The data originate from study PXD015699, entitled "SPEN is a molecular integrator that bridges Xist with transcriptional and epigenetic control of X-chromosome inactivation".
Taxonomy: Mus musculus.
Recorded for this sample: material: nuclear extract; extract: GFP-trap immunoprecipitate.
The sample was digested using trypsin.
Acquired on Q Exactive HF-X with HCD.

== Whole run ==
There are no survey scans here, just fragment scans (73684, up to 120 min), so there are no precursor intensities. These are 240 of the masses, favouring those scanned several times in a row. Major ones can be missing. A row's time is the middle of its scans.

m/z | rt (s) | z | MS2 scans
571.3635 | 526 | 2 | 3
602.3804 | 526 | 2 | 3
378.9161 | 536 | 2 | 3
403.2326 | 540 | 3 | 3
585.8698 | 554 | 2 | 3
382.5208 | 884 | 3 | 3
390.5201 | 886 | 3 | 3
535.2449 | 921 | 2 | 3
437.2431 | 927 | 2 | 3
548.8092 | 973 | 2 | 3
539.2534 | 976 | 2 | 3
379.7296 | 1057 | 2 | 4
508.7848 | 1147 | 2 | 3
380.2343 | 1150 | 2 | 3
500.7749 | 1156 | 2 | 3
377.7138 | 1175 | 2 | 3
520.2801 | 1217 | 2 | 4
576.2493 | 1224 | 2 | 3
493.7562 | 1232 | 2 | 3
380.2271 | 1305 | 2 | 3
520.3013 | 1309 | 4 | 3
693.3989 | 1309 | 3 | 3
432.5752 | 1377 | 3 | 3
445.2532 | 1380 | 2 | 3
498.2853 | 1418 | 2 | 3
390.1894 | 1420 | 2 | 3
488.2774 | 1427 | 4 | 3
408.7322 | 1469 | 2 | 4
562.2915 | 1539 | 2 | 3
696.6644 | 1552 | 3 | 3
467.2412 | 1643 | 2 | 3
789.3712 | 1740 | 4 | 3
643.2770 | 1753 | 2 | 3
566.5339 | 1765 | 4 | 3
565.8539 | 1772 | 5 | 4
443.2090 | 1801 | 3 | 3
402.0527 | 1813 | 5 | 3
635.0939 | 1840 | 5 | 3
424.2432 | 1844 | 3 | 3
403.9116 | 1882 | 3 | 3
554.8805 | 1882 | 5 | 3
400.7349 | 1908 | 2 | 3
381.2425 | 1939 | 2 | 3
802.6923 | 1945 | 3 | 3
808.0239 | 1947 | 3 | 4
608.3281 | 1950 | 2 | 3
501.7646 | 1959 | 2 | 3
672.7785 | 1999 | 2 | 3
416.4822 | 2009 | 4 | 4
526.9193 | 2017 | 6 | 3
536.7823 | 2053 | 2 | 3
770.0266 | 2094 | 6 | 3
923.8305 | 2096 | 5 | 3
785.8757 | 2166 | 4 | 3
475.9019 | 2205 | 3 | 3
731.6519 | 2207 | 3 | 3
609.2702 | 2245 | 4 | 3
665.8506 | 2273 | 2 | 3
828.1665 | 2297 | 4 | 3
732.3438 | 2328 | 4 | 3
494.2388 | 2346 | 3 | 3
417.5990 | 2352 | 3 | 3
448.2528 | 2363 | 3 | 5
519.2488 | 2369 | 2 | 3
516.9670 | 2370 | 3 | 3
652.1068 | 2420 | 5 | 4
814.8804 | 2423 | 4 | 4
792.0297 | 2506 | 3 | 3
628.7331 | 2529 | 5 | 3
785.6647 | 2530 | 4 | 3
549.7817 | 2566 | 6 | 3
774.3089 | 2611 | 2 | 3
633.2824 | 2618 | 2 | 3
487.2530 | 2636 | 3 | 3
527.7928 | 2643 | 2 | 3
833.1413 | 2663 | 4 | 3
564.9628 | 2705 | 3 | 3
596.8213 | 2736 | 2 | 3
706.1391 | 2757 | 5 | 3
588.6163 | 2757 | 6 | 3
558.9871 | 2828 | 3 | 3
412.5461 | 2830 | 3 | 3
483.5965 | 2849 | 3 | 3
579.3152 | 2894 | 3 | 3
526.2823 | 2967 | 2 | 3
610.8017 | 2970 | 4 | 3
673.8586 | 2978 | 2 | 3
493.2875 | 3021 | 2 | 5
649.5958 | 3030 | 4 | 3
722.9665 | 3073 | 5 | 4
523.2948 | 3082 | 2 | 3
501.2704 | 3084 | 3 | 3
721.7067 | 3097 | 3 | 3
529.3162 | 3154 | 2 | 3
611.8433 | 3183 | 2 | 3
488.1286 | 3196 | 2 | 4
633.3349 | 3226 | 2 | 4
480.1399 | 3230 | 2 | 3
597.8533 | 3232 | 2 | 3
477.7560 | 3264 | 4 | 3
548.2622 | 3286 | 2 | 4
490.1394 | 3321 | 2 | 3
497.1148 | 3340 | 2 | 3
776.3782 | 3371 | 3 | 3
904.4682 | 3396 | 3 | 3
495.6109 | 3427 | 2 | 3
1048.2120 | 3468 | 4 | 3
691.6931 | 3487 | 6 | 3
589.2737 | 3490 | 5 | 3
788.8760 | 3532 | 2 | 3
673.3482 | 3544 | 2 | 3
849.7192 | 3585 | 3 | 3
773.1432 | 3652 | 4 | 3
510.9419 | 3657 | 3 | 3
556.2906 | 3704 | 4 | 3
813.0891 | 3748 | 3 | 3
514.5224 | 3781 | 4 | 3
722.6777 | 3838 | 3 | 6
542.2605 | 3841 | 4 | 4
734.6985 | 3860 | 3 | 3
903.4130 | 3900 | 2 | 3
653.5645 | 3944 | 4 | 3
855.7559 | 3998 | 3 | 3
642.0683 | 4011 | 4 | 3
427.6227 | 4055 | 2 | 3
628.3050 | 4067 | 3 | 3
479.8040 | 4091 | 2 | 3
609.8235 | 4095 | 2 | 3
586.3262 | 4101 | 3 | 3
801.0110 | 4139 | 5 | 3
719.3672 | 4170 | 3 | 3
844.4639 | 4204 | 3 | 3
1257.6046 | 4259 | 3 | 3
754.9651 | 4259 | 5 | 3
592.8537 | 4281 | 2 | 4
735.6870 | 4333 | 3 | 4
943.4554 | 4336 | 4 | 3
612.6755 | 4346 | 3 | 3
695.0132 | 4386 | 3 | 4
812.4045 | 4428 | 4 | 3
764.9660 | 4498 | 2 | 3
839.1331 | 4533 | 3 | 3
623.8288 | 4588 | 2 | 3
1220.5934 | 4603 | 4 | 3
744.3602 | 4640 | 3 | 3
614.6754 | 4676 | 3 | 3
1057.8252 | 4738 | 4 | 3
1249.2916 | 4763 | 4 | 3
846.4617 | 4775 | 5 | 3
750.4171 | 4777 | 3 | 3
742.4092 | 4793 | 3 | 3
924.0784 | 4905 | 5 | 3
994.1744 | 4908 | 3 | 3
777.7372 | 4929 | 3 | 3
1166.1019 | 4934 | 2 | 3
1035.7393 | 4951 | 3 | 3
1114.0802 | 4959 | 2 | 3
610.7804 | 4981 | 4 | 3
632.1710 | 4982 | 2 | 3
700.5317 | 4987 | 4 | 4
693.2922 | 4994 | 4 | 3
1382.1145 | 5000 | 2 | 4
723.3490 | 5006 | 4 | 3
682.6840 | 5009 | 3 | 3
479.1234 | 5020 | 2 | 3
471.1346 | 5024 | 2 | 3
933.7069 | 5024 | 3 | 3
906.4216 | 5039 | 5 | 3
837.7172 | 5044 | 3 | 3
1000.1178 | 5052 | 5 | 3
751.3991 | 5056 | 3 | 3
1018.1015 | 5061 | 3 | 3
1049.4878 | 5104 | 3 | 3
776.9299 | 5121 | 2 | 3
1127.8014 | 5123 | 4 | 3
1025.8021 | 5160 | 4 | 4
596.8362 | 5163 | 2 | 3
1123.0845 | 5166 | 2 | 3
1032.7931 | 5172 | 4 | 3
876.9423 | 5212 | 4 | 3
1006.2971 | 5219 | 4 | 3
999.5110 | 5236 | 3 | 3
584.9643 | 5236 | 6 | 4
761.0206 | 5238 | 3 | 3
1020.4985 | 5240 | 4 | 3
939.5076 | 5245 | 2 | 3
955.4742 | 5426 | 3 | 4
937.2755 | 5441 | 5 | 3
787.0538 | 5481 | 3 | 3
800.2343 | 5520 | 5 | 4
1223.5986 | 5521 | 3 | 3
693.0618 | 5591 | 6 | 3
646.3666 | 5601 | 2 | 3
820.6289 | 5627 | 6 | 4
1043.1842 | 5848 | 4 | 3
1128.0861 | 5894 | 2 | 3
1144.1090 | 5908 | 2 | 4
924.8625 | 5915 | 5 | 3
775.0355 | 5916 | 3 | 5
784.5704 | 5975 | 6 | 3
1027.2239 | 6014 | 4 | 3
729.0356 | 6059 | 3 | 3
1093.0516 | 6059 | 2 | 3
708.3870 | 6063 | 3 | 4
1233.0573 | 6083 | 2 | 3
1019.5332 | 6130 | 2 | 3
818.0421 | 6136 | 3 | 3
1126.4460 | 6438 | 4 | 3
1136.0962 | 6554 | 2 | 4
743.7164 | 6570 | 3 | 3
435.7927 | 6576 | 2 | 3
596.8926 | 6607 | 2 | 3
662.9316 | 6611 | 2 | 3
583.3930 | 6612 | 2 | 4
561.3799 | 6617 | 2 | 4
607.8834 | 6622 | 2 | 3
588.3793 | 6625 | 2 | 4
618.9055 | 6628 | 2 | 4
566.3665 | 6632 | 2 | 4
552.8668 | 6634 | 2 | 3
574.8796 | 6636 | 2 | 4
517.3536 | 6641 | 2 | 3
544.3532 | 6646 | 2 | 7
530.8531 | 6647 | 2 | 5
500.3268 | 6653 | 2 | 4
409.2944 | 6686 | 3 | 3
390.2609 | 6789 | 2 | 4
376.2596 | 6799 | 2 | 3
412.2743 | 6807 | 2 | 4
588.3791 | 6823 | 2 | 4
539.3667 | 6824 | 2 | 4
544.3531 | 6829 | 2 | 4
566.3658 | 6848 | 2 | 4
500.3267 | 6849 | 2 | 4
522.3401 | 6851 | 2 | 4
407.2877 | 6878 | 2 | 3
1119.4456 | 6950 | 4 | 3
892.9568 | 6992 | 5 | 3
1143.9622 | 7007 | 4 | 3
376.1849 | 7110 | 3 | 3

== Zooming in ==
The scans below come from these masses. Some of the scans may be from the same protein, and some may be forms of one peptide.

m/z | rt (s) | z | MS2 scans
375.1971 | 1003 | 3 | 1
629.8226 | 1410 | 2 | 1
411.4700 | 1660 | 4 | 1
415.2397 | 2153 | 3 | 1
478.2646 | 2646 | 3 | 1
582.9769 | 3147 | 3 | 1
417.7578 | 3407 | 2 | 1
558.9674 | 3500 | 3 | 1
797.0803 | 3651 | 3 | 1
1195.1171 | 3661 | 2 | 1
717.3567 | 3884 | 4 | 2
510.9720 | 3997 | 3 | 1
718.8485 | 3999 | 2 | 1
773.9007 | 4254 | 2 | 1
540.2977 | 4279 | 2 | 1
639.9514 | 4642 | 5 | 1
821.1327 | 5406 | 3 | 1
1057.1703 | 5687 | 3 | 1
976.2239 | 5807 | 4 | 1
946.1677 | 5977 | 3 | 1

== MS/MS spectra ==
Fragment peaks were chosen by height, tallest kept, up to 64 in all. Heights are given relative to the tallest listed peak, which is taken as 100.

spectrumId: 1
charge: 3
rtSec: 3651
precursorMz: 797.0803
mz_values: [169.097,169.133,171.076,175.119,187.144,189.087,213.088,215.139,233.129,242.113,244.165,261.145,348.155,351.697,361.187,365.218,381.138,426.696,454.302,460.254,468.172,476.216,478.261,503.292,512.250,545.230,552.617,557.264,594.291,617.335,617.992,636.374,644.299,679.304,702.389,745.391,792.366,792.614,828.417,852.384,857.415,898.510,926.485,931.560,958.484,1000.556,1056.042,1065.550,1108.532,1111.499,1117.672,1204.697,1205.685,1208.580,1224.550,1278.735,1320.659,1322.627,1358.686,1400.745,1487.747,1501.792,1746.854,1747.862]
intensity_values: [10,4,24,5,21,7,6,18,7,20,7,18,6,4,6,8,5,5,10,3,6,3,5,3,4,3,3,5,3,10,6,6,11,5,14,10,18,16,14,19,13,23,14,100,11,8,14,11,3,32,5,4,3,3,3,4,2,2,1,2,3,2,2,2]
Explained peaks: [(261.145, "y2 +IE"), (1278.735, "y12"), (1065.550, "y20 2+"), (189.087, "b2 +TS"), (557.264, "b6"), (1111.499, "b11"), (1746.854, "b17"), (171.076, "b2-H2O"), (242.113, "b3-H2O"), (644.299, "b13-H2O 2+"), (1056.042, "b21-H2O 2+"), (636.374, "int(PPKAEL)"), (1747.862, "b17 isotope")]
First choice: TSAPAEAPRDDPPKAELPAITIE
Probability correct: 0.90
Could also be: nothing close

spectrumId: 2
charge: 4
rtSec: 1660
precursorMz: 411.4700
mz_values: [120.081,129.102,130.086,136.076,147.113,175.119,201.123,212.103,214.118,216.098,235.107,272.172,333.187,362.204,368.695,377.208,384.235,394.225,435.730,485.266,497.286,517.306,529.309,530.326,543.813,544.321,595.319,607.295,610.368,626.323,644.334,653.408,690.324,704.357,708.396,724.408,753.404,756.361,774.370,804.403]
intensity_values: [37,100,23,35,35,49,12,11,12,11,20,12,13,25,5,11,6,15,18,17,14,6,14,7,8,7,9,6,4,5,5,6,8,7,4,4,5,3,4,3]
Explained peaks: [(147.113, "y1 +K"), (362.204, "y3 +SQ"), (704.357, "y6 +NDL"), (129.102, "b2 2+ +KK"), (753.404, "b7"), (377.208, "b7 2+"), (130.086, "y1-NH3"), (774.370, "y7-NH3"), (368.695, "b7-NH3 2+")]
First choice: KKPGMPNVSNDLSQK
Probability correct: 0.90
Could also be: nothing close

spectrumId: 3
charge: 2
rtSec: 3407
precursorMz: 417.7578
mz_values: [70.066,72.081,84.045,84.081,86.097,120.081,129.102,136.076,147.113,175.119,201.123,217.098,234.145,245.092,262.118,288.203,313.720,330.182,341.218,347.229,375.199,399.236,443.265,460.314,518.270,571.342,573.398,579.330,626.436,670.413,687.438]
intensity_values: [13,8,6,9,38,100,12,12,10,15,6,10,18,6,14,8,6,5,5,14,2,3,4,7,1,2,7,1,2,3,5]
Explained peaks: [(147.113, "y1 +K"), (234.145, "y2 +S"), (347.229, "y3 +L"), (460.314, "y4 +L"), (573.398, "y5 +L"), (687.438, "y6 +N"), (262.118, "b2 +FN"), (375.199, "b3 +L"), (129.102, "y1-H2O"), (670.413, "y6-NH3"), (245.092, "b2-NH3"), (201.123, "int(LS)"), (341.218, "int(NLL)"), (84.081, "imm K-NH3"), (86.097, "imm L/I"), (120.081, "imm F")]
First choice: FNLLLSK
Probability correct: 0.99
Could also be: nothing close

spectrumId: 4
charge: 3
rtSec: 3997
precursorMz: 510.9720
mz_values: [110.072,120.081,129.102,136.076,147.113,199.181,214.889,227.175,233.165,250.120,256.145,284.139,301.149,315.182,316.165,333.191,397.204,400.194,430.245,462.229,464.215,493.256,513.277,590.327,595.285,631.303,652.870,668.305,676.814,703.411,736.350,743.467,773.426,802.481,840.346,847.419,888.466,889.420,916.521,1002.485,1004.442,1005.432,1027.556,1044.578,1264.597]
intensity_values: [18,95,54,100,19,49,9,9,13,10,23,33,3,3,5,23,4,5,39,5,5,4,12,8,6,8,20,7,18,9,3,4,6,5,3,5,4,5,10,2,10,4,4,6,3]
Explained peaks: [(333.191, "y3 +ASR"), (462.229, "y4 +E"), (590.327, "y5 +K"), (703.411, "y6 +I"), (802.481, "y7 +V"), (916.521, "y8 +N"), (1044.578, "y9 +Q"), (652.870, "y11 2+ +FL"), (227.175, "b2 +LI"), (315.182, "y3-H2O"), (316.165, "y3-NH3"), (1027.556, "y9-NH3"), (199.181, "a2"), (120.081, "imm F")]
First choice: LIFLQNVIKEASR
Probability correct: 0.99
Could also be: nothing close

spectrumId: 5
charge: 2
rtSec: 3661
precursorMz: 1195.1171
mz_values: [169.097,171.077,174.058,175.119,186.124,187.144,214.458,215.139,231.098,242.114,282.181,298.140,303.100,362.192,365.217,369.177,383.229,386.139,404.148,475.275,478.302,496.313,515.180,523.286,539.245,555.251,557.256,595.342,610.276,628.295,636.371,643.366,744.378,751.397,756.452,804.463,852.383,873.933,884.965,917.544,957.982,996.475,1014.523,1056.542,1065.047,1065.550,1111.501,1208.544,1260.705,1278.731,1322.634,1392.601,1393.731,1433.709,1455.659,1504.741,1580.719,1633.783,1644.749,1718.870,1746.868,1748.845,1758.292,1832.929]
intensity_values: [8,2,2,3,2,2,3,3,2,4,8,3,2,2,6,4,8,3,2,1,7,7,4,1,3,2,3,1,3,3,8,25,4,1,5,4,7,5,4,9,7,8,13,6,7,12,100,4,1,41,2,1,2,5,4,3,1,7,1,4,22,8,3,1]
Same neutral mass as scan 1, in a different charge state and at about the same time. Recurring here: scan 1's b6, b11, b17, y12 and y20 2+.
Explained peaks: [(362.192, "y3 +TIE"), (475.275, "y4 +I"), (643.366, "y6 +PA"), (756.452, "y7 +L"), (1278.731, "y12"), (1065.550, "y20 2+"), (557.256, "b6"), (628.295, "b7 +A"), (996.475, "b10 +PRD"), (1111.501, "b11 +D"), (1208.544, "b12 +P"), (1433.709, "b14 +PK"), (1504.741, "b15 +A"), (1633.783, "b16 +E"), (1746.868, "b17 +L"), (873.933, "b17 2+"), (957.982, "b19 2+ +PA"), (1014.523, "b20 2+ +I"), (1065.047, "b21 2+ +T"), (171.077, "b2-H2O"), (242.114, "b3-H2O"), (539.245, "b6-H2O"), (1056.542, "b21-NH3 2+"), (1718.870, "a17"), (169.097, "int(AP)"), (187.144, "int(IT-CO)"), (215.139, "int(IT)"), (282.181, "int(LPA)"), (298.140, "int(PAE)"), (369.177, "int(APAE)"), (383.229, "int(PAIT)"), (496.313, "int(PAITI)"), (523.286, "int(PPKAE)"), (636.371, "int(PPKAEL)")]
First choice: TSAPAEAPRDDPPKAELPAITIE
Probability correct: 0.99
Could also be: nothing close

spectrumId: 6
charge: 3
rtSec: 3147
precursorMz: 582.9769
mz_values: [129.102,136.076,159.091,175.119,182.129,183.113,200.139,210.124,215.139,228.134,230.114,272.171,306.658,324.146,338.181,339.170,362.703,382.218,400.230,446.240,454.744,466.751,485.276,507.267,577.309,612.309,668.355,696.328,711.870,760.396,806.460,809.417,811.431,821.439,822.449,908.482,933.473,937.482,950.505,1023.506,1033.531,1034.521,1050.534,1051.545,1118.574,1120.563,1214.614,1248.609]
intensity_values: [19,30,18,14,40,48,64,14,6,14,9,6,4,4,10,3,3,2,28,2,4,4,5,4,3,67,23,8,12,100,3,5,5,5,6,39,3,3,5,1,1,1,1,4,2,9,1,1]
Explained peaks: [(175.119, "y1 +R"), (272.171, "y2 +P"), (400.230, "y3 +Q"), (612.309, "y5 +PD"), (306.658, "y5 2+"), (668.355, "y11 2+"), (711.870, "y12 2+ +S"), (760.396, "y13 2+ +P"), (507.267, "y13 3+"), (228.134, "b2 +QV"), (382.218, "y3-H2O"), (210.124, "b2-H2O"), (1118.574, "b10-NH3"), (200.139, "a2")]
First choice: QVPSPLRELDPDQPR
Probability correct: 0.99
Could also be: nothing close

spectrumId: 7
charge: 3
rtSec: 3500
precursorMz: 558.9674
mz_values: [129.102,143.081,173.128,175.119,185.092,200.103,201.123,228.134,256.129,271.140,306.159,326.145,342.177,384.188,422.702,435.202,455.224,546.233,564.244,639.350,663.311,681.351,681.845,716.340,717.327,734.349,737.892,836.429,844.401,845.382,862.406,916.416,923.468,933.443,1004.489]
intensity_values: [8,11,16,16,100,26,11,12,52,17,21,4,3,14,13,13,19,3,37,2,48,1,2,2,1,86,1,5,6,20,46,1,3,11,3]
Explained peaks: [(836.429, "y7"), (923.468, "y8 +S"), (681.351, "y12 2+"), (737.892, "y13 2+ +L"), (201.123, "b2 +TV"), (639.350, "b6"), (129.102, "y1-H2O"), (173.128, "a2")]
First choice: TVLPNNLSPFAMDKK
Probability correct: 0.90
Could also be: nothing close

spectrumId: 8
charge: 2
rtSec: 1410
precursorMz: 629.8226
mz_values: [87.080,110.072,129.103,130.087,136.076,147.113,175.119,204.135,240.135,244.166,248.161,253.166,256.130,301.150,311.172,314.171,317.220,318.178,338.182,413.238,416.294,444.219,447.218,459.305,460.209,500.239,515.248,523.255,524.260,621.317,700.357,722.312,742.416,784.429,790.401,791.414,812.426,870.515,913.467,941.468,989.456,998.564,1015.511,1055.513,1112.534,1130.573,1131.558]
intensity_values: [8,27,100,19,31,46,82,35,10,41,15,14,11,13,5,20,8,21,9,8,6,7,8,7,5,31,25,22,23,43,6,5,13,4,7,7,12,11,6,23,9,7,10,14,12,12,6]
Explained peaks: [(147.113, "y1 +K"), (204.135, "y2 +G"), (318.178, "y3 +N"), (447.218, "y4 +E"), (989.456, "y9"), (812.426, "b7"), (941.468, "b8 +E"), (1055.513, "b9 +N"), (1112.534, "b10 +G"), (129.103, "y1-H2O"), (130.087, "y1-NH3"), (301.150, "y3-NH3"), (253.166, "b2-NH3"), (784.429, "a7")]
First choice: IRLEDGQENGK
Probability correct: 0.99
Could also be: nothing close

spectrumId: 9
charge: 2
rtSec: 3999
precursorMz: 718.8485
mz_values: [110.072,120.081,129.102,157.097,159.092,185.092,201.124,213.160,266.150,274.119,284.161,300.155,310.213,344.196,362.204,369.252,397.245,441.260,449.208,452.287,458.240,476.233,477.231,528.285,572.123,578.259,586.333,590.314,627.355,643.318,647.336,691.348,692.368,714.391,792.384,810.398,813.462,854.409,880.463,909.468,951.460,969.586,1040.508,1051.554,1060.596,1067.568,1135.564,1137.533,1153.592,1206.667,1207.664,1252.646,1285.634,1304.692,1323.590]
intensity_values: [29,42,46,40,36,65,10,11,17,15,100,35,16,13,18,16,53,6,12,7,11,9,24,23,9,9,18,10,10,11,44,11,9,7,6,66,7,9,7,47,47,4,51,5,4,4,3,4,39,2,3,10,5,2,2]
Explained peaks: [(578.259, "y5"), (691.348, "y6 +I"), (854.409, "y7 +Y"), (951.460, "y8 +P"), (476.233, "y8 2+"), (1137.533, "y9 +W"), (1323.590, "y11 +AD"), (300.155, "b3 +LAD"), (129.102, "y1-H2O"), (201.124, "y2-NH3"), (159.092, "imm W")]
First choice: LADWPYIEQCAK
Probability correct: 0.99
Could also be: nothing close

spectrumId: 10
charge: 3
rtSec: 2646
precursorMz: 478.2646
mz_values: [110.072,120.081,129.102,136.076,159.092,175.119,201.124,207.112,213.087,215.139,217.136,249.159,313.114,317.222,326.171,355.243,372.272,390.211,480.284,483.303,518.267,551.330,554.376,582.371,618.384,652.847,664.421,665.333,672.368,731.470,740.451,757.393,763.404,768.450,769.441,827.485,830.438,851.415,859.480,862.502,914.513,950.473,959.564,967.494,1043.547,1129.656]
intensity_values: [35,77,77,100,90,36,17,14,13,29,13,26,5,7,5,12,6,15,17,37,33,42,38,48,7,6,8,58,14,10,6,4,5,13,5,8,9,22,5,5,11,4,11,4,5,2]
Explained peaks: [(175.119, "y1 +R"), (390.211, "y3 +NT"), (518.267, "y4 +Q"), (665.333, "y5 +F"), (851.415, "y6 +W"), (950.473, "y7 +V"), (355.243, "b3 +RVV"), (483.303, "b4 +Q"), (582.371, "b5 +V"), (768.450, "b6 +W"), (120.081, "b2-NH3 2+"), (554.376, "a5"), (740.451, "a6"), (159.092, "imm W")]
First choice: RVVQVWFQNTR
Probability correct: 0.99
Could also be: nothing close

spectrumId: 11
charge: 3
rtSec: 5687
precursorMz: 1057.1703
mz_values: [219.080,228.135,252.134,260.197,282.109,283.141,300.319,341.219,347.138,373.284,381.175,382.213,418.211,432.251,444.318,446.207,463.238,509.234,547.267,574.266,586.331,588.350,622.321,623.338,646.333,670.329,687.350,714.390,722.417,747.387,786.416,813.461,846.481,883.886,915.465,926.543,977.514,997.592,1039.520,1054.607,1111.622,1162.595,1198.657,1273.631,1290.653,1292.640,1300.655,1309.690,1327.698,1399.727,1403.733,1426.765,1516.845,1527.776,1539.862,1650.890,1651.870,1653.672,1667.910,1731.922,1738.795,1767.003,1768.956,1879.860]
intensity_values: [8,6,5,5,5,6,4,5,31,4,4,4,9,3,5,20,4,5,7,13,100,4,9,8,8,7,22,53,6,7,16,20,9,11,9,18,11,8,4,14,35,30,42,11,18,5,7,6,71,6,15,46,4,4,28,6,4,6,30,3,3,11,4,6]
Explained peaks: [(260.197, "y2 +LK"), (373.284, "y3 +L"), (444.318, "y4 +A"), (846.481, "y7 +SEW"), (977.514, "y8 +M"), (1162.595, "y10 +GQ"), (1290.653, "y11 +Q"), (1403.733, "y12 +L"), (1516.845, "y13 +L"), (1731.922, "y15 +TN"), (547.267, "b5"), (646.333, "b6 +V"), (747.387, "b7 +T"), (1653.672, "b16"), (883.886, "b17 2+ +L"), (1879.860, "b18 +L"), (1273.631, "y11-NH3")]
First choice: RFGADVTCGE[Dehydrated]M[Oxidation]AVCTNLLQGQMSEWALLK
Probability correct: 0.30
Could also be: RFGADVTCGEM[Oxidation]AVCT[Dehydrated]NLLQGQMSEWALLK 0.05

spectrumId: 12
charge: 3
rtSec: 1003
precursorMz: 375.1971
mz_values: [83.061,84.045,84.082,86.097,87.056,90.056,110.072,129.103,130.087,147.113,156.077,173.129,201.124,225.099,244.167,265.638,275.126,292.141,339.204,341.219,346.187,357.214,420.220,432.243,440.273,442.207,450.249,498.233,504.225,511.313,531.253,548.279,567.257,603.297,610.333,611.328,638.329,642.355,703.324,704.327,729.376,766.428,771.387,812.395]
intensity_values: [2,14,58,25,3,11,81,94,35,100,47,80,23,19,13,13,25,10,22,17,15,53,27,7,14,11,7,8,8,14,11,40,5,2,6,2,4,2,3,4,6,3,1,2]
Explained peaks: [(147.113, "y1 +K"), (440.273, "y3 +HR"), (511.313, "y4 +A"), (642.355, "y5 +M"), (729.376, "y6 +S"), (450.249, "y8 2+ +GL"), (346.187, "y9 3+ +H"), (225.099, "b2 +SH"), (129.103, "y1-H2O"), (130.087, "y1-NH3"), (84.082, "imm K-NH3"), (86.097, "imm L/I"), (110.072, "imm H")]
First choice: SHGLSMAHRK
Probability correct: 0.99
Could also be: nothing close

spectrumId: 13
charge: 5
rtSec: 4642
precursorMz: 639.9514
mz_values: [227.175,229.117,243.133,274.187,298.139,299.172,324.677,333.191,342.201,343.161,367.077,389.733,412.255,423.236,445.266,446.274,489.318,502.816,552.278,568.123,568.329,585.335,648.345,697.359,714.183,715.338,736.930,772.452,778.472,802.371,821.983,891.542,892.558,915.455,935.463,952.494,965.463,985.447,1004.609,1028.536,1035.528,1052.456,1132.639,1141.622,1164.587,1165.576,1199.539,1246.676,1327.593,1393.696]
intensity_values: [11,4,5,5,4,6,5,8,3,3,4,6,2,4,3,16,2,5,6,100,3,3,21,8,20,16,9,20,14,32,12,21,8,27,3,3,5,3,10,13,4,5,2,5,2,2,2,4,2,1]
Explained peaks: [(423.236, "y3 +TFR"), (648.345, "y5 +PQ"), (324.677, "y5 2+"), (445.266, "y7 2+ +LK"), (1132.639, "y9 +KD"), (1246.676, "y10 +N"), (736.930, "y12 2+ +LL"), (772.452, "y13 2+ +A"), (821.983, "y14 2+ +V"), (227.175, "b2 +LL"), (342.201, "b3 +D"), (552.278, "b9-NH3 2+"), (299.172, "int(QVA)"), (343.161, "int(DLN)"), (412.255, "int(QVAL)")]
First choice: LLDLNMKEYTGFQVALLNKDLKPQTFR
Probability correct: 0.90
Could also be: nothing close

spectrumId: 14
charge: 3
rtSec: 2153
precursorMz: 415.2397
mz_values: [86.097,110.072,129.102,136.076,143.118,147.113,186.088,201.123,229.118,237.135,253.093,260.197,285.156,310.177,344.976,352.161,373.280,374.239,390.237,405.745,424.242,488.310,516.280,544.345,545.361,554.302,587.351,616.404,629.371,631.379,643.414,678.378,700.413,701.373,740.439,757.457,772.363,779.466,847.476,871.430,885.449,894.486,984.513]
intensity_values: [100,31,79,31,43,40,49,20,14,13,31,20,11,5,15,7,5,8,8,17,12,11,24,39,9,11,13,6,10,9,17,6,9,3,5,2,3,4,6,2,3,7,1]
Explained peaks: [(147.113, "y1 +K"), (260.197, "y2 +L"), (373.280, "y3 +I"), (488.310, "y4 +D"), (616.404, "y5 +K"), (779.466, "y6 +Y"), (390.237, "y6 2+"), (894.486, "y7 +D"), (516.280, "y8 2+ +H"), (871.430, "b7"), (984.513, "b8 +I"), (129.102, "y1-H2O"), (352.161, "int(VHD)"), (86.097, "imm L/I"), (110.072, "imm H"), (136.076, "imm Y")]
First choice: IVHDYKDILK
Probability correct: 0.99
Could also be: nothing close
Likely also present: ANVGLNLK (2+, m/z 414.75): b2 186.088, b3 285.156, y3 374.239, y5 544.345, y6 643.414, y7 757.457

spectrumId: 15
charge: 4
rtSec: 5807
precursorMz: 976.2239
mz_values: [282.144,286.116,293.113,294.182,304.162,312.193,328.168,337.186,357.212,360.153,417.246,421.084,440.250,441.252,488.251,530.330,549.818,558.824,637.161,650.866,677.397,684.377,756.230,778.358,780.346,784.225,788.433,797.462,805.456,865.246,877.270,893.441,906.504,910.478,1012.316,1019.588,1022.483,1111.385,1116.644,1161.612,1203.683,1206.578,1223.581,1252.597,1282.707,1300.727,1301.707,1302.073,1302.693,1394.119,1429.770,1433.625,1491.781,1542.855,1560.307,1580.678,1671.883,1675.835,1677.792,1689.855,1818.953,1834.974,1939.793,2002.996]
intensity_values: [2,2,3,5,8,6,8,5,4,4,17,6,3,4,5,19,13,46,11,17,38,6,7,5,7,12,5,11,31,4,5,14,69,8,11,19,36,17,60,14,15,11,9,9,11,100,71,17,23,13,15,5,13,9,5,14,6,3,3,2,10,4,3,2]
Explained peaks: [(304.162, "y2 +ER"), (417.246, "y3 +L"), (530.330, "y4 +I"), (677.397, "y5 +F"), (805.456, "y6 +Q"), (906.504, "y7 +T"), (1019.588, "y8 +L"), (1116.644, "y9 +P"), (558.824, "y9 2+"), (1203.683, "y10 +S"), (1300.727, "y11 +P"), (650.866, "y11 2+"), (1429.770, "y12 +E"), (1542.855, "y13 +L"), (1671.883, "y14 +E"), (1834.974, "y15 +Y"), (1161.612, "y19 2+"), (1012.316, "b9"), (1111.385, "b10 +V"), (1580.678, "b14"), (788.433, "y6-NH3"), (549.818, "y9-H2O 2+"), (1282.707, "y11-H2O"), (1433.625, "b25-NH3 2+"), (282.144, "int(PSP)"), (293.113, "int(YE)"), (294.182, "int(PLT-H2O)"), (312.193, "int(PLT)"), (357.212, "int(IDK)"), (360.153, "int(PFD)"), (440.250, "int(PLTQ)"), (488.251, "int(PFDK)")]
First choice: FSCTDCE[Dehydrated]PM[Oxidation]VIDKLPFDKYELEPSPLTQFILER
Probability correct: 0.25
Could also be: FS[Dehydrated]CTDCEPM[Oxidation]VIDKLPFDKYELEPSPLTQFILER 0.20; FSCTD[Dehydrated]CEPM[Oxidation]VIDKLPFDKYELEPSPLTQFILER 0.20; FSCT[Dehydrated]DCEPM[Oxidation]VIDKLPFDKYELEPSPLTQFILER 0.15

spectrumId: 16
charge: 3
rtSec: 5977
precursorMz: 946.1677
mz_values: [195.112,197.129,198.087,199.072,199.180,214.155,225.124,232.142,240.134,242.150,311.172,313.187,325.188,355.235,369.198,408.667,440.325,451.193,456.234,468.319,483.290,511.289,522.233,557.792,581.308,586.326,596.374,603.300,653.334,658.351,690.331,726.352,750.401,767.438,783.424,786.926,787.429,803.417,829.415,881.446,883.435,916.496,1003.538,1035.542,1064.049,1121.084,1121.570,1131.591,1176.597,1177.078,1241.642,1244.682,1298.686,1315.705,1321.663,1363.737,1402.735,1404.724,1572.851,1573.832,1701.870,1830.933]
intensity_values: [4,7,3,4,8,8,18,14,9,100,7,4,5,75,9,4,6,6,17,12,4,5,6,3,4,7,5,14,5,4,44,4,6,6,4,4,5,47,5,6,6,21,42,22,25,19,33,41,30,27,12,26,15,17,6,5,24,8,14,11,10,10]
Explained peaks: [(232.142, "y2 +GR"), (369.198, "y3 +H"), (456.234, "y4 +S"), (603.300, "y5 +F"), (690.331, "y6 +S"), (803.417, "y7 +L"), (916.496, "y8 +I"), (1003.538, "y9 +S"), (1131.591, "y10 +Q"), (1244.682, "y11 +L"), (1315.705, "y12 +A"), (658.351, "y12 2+"), (1402.735, "y13 +S"), (1572.851, "y15 +GL"), (786.926, "y15 2+"), (1701.870, "y16 +E"), (1830.933, "y17 +E"), (1035.542, "y20 2+ +PAA"), (1064.049, "y21 2+ +G"), (1121.084, "y22 2+ +N"), (1241.642, "y24 2+ +LQ"), (242.150, "b2 +LQ"), (355.235, "b3 +L"), (468.319, "b4 +L"), (596.374, "b5 +Q"), (767.438, "b7 +NG"), (1321.663, "b13"), (557.792, "y10-NH3 2+"), (1298.686, "y12-NH3"), (1176.597, "y23-NH3 2+"), (225.124, "b2-NH3"), (750.401, "b7-NH3"), (214.155, "a2"), (440.325, "a4"), (240.134, "int(PAA)"), (313.187, "int(ALQ)"), (483.290, "int(QLLQ)"), (787.429, "y15 2+ isotope")]
First choice: LQLLQNGPAAEEGLSALQSILSFSHGR
Probability correct: 0.99
Could also be: nothing close

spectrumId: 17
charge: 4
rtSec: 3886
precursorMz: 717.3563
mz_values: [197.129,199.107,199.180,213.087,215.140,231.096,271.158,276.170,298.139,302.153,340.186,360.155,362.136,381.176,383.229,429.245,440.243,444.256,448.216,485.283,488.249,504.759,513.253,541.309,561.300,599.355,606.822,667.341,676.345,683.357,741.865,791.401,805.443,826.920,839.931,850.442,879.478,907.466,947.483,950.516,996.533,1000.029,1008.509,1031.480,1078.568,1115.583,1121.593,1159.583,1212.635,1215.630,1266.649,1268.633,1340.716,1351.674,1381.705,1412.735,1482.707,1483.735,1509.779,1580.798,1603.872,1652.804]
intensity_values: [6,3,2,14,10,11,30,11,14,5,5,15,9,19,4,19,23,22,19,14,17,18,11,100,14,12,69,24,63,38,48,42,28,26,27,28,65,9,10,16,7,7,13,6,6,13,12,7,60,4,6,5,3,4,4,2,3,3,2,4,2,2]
Explained peaks: no ion series assigned
First choice: not identified

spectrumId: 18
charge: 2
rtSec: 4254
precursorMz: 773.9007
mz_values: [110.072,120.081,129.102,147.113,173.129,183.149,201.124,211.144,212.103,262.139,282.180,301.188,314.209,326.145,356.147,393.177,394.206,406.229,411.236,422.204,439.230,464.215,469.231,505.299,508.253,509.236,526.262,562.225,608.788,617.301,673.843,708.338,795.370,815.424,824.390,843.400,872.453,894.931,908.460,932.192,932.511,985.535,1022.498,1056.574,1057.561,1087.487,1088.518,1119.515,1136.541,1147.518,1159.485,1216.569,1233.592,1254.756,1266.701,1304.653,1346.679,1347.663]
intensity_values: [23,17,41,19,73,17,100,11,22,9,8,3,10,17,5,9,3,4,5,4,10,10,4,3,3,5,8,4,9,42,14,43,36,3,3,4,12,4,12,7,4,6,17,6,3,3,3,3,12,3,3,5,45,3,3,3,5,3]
Compared with scan 7, this peptide measures about 128.09 Da lighter. Recurring here: that scan's b2. Moved by the same mass, divided by the ion's charge: scan 7's y7 to 708.338 (y6 here), y8 to 795.370 (y7 here), y12 2+ to 617.301 (y11 2+ here), y13 2+ to 673.843 (y12 2+ here).
Explained peaks: [(147.113, "y1 +K"), (262.139, "y2 +D"), (393.177, "y3 +M"), (464.215, "y4 +A"), (708.338, "y6 +PF"), (795.370, "y7 +S"), (908.460, "y8 +L"), (1022.498, "y9 +N"), (1136.541, "y10 +N"), (1233.592, "y11 +P"), (617.301, "y11 2+"), (1346.679, "y12 +L"), (673.843, "y12 2+"), (201.124, "b2 +TV"), (314.209, "b3 +L"), (129.102, "y1-H2O"), (1119.515, "y10-NH3"), (1216.569, "y11-NH3"), (608.788, "y11-NH3 2+"), (173.129, "a2"), (183.149, "int(LP-CO)"), (211.144, "int(LP)"), (212.103, "int(PN)"), (326.145, "int(PNN)"), (439.230, "int(LPNN)"), (526.262, "int(PNNLS)"), (120.081, "imm F")]
First choice: TVLPNNLSPFAMDK
Probability correct: 0.99
Could also be: nothing close

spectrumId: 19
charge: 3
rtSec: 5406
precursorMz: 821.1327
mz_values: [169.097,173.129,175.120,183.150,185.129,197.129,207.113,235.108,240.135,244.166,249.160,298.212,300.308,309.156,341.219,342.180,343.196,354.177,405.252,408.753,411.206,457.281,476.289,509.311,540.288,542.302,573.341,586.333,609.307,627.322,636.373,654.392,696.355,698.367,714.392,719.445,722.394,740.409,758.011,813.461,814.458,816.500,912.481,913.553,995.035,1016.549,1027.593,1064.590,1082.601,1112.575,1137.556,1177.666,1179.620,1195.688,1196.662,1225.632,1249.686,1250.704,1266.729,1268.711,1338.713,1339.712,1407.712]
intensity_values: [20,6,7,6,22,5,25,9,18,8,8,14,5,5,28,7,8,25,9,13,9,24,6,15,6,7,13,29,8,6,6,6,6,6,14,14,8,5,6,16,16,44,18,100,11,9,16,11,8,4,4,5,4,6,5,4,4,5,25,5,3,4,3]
Explained peaks: [(244.166, "y2 +PK"), (341.219, "y3 +P"), (509.311, "y5 +PA"), (719.445, "y7 +PL"), (816.500, "y8 +P"), (408.753, "y8 2+"), (913.553, "y9 +P"), (457.281, "y9 2+"), (1027.593, "y10 +N"), (1266.729, "y13 +PAA"), (185.129, "b2 +LA"), (298.212, "b3 +L"), (654.392, "b7"), (1082.601, "b11"), (1195.688, "b12 +L"), (1249.686, "y13-NH3"), (636.373, "b7-H2O"), (1064.590, "b11-H2O"), (1177.666, "b12-H2O"), (169.097, "int(PA)"), (240.135, "int(PAA)"), (309.156, "int(NPP)"), (343.196, "int(ALAS)"), (354.177, "int(PAAN)"), (405.252, "int(PPPL)"), (476.289, "int(PPLPA)"), (540.288, "int(PTPML)"), (542.302, "int(PMLSL)"), (573.341, "int(PPPLPA)"), (627.322, "int(PTPMLS)")]
First choice: LALASPTPMLSLPAANPPPLPAPPK
Probability correct: 0.99
Could also be: nothing close

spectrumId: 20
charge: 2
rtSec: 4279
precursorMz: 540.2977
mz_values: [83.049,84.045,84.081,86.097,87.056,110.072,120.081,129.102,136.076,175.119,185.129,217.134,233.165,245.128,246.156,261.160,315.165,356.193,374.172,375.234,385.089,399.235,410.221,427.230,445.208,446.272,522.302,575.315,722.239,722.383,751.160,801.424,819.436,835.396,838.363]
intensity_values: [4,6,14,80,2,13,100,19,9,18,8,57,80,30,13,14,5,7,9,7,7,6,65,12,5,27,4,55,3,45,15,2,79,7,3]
Explained peaks: [(175.119, "y1 +R"), (375.234, "y3 +LS"), (446.272, "y4 +A"), (575.315, "y5 +E"), (722.383, "y6 +F"), (819.436, "y7 +P"), (410.221, "y7 2+"), (261.160, "b2 +FL"), (801.424, "y7-H2O"), (233.165, "a2"), (185.129, "int(AL)"), (217.134, "int(PF-CO)"), (245.128, "int(PF)"), (374.172, "int(PFE)"), (445.208, "int(PFEA)"), (84.045, "imm E-H2O"), (86.097, "imm L/I"), (120.081, "imm F")]
First choice: FLPFEALSR
Probability correct: 0.99
Could also be: nothing close

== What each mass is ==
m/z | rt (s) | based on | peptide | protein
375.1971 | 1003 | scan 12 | SHGLSMAHRK | Ints6
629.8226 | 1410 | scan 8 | IRLEDGQENGK | Dus3l
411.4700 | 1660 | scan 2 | KKPGMPNVSNDLSQK | Ep300
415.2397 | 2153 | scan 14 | IVHDYKDILK | Ep300
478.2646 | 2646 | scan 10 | RVVQVWFQNTR | Zfhx2 (or a close relative)
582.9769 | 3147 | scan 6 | QVPSPLRELDPDQPR | Ints6
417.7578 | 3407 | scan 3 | FNLLLSK | Zfhx2
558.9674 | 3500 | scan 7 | TVLPNNLSPFAMDKK | Ep300
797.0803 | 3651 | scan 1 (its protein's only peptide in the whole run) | TSAPAEAPRDDPPKAELPAITIE | Zbtb44 (rests on one peptide)
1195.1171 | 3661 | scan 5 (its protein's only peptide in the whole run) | TSAPAEAPRDDPPKAELPAITIE | Zbtb44 (rests on one peptide)
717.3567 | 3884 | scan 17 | not assigned | -
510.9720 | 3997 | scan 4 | LIFLQNVIKEASR | Ints6
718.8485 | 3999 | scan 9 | LADWPYIEQCAK | Dus3l
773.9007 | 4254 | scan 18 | TVLPNNLSPFAMDK | Ep300
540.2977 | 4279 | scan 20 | FLPFEALSR | Zfhx2
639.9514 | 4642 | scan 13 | LLDLNMKEYTGFQVALLNKDLKPQTFR | Ints6
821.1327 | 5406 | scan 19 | LALASPTPMLSLPAANPPPLPAPPK | Zfhx2
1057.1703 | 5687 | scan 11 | RFGADVTCGE[Dehydrated]M[Oxidation]AVCTNLLQGQMSEWALLK (only a guess) | Dus3l, if the peptide is right
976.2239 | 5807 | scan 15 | FSCTDCE[Dehydrated]PM[Oxidation]VIDKLPFDKYELEPSPLTQFILER (site uncertain) | Ints6
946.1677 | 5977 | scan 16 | LQLLQNGPAAEEGLSALQSILSFSHGR | Zfhx2

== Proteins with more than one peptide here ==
- Scans 2, 7, 14 and 18: 4 peptides of Histone acetyltransferase p300 (Ep300, B2RWS6). These scans cover residues 279-293, 1478-1487 and 1568-1582 of its 2412 residues.
- Scans 3, 10, 16, 19 and 20: 5 peptides of Zinc finger homeobox protein 2 (Zfhx2, Q2MHN3). These scans cover residues 897-923, 1372-1396, 1500-1508, 1893-1903 and 1937-1943 of its 2562 residues. 1 of the peptides could also come from a close relative.
- Scans 4, 6, 12, 13 and 15: 5 peptides of Integrator complex subunit 6 (Ints6, Q6PCM2). These scans cover residues 309-341, 490-499, 515-541, 595-609 and 841-853 of its 883 residues.
- Scans 8 and 9: 2 peptides of tRNA-dihydrouridine(47) synthase [NAD(P)(+)]-like (Dus3l, Q91XI1). These scans cover residues 66-76 and 463-474 of its 637 residues. Scan 11 may belong here too.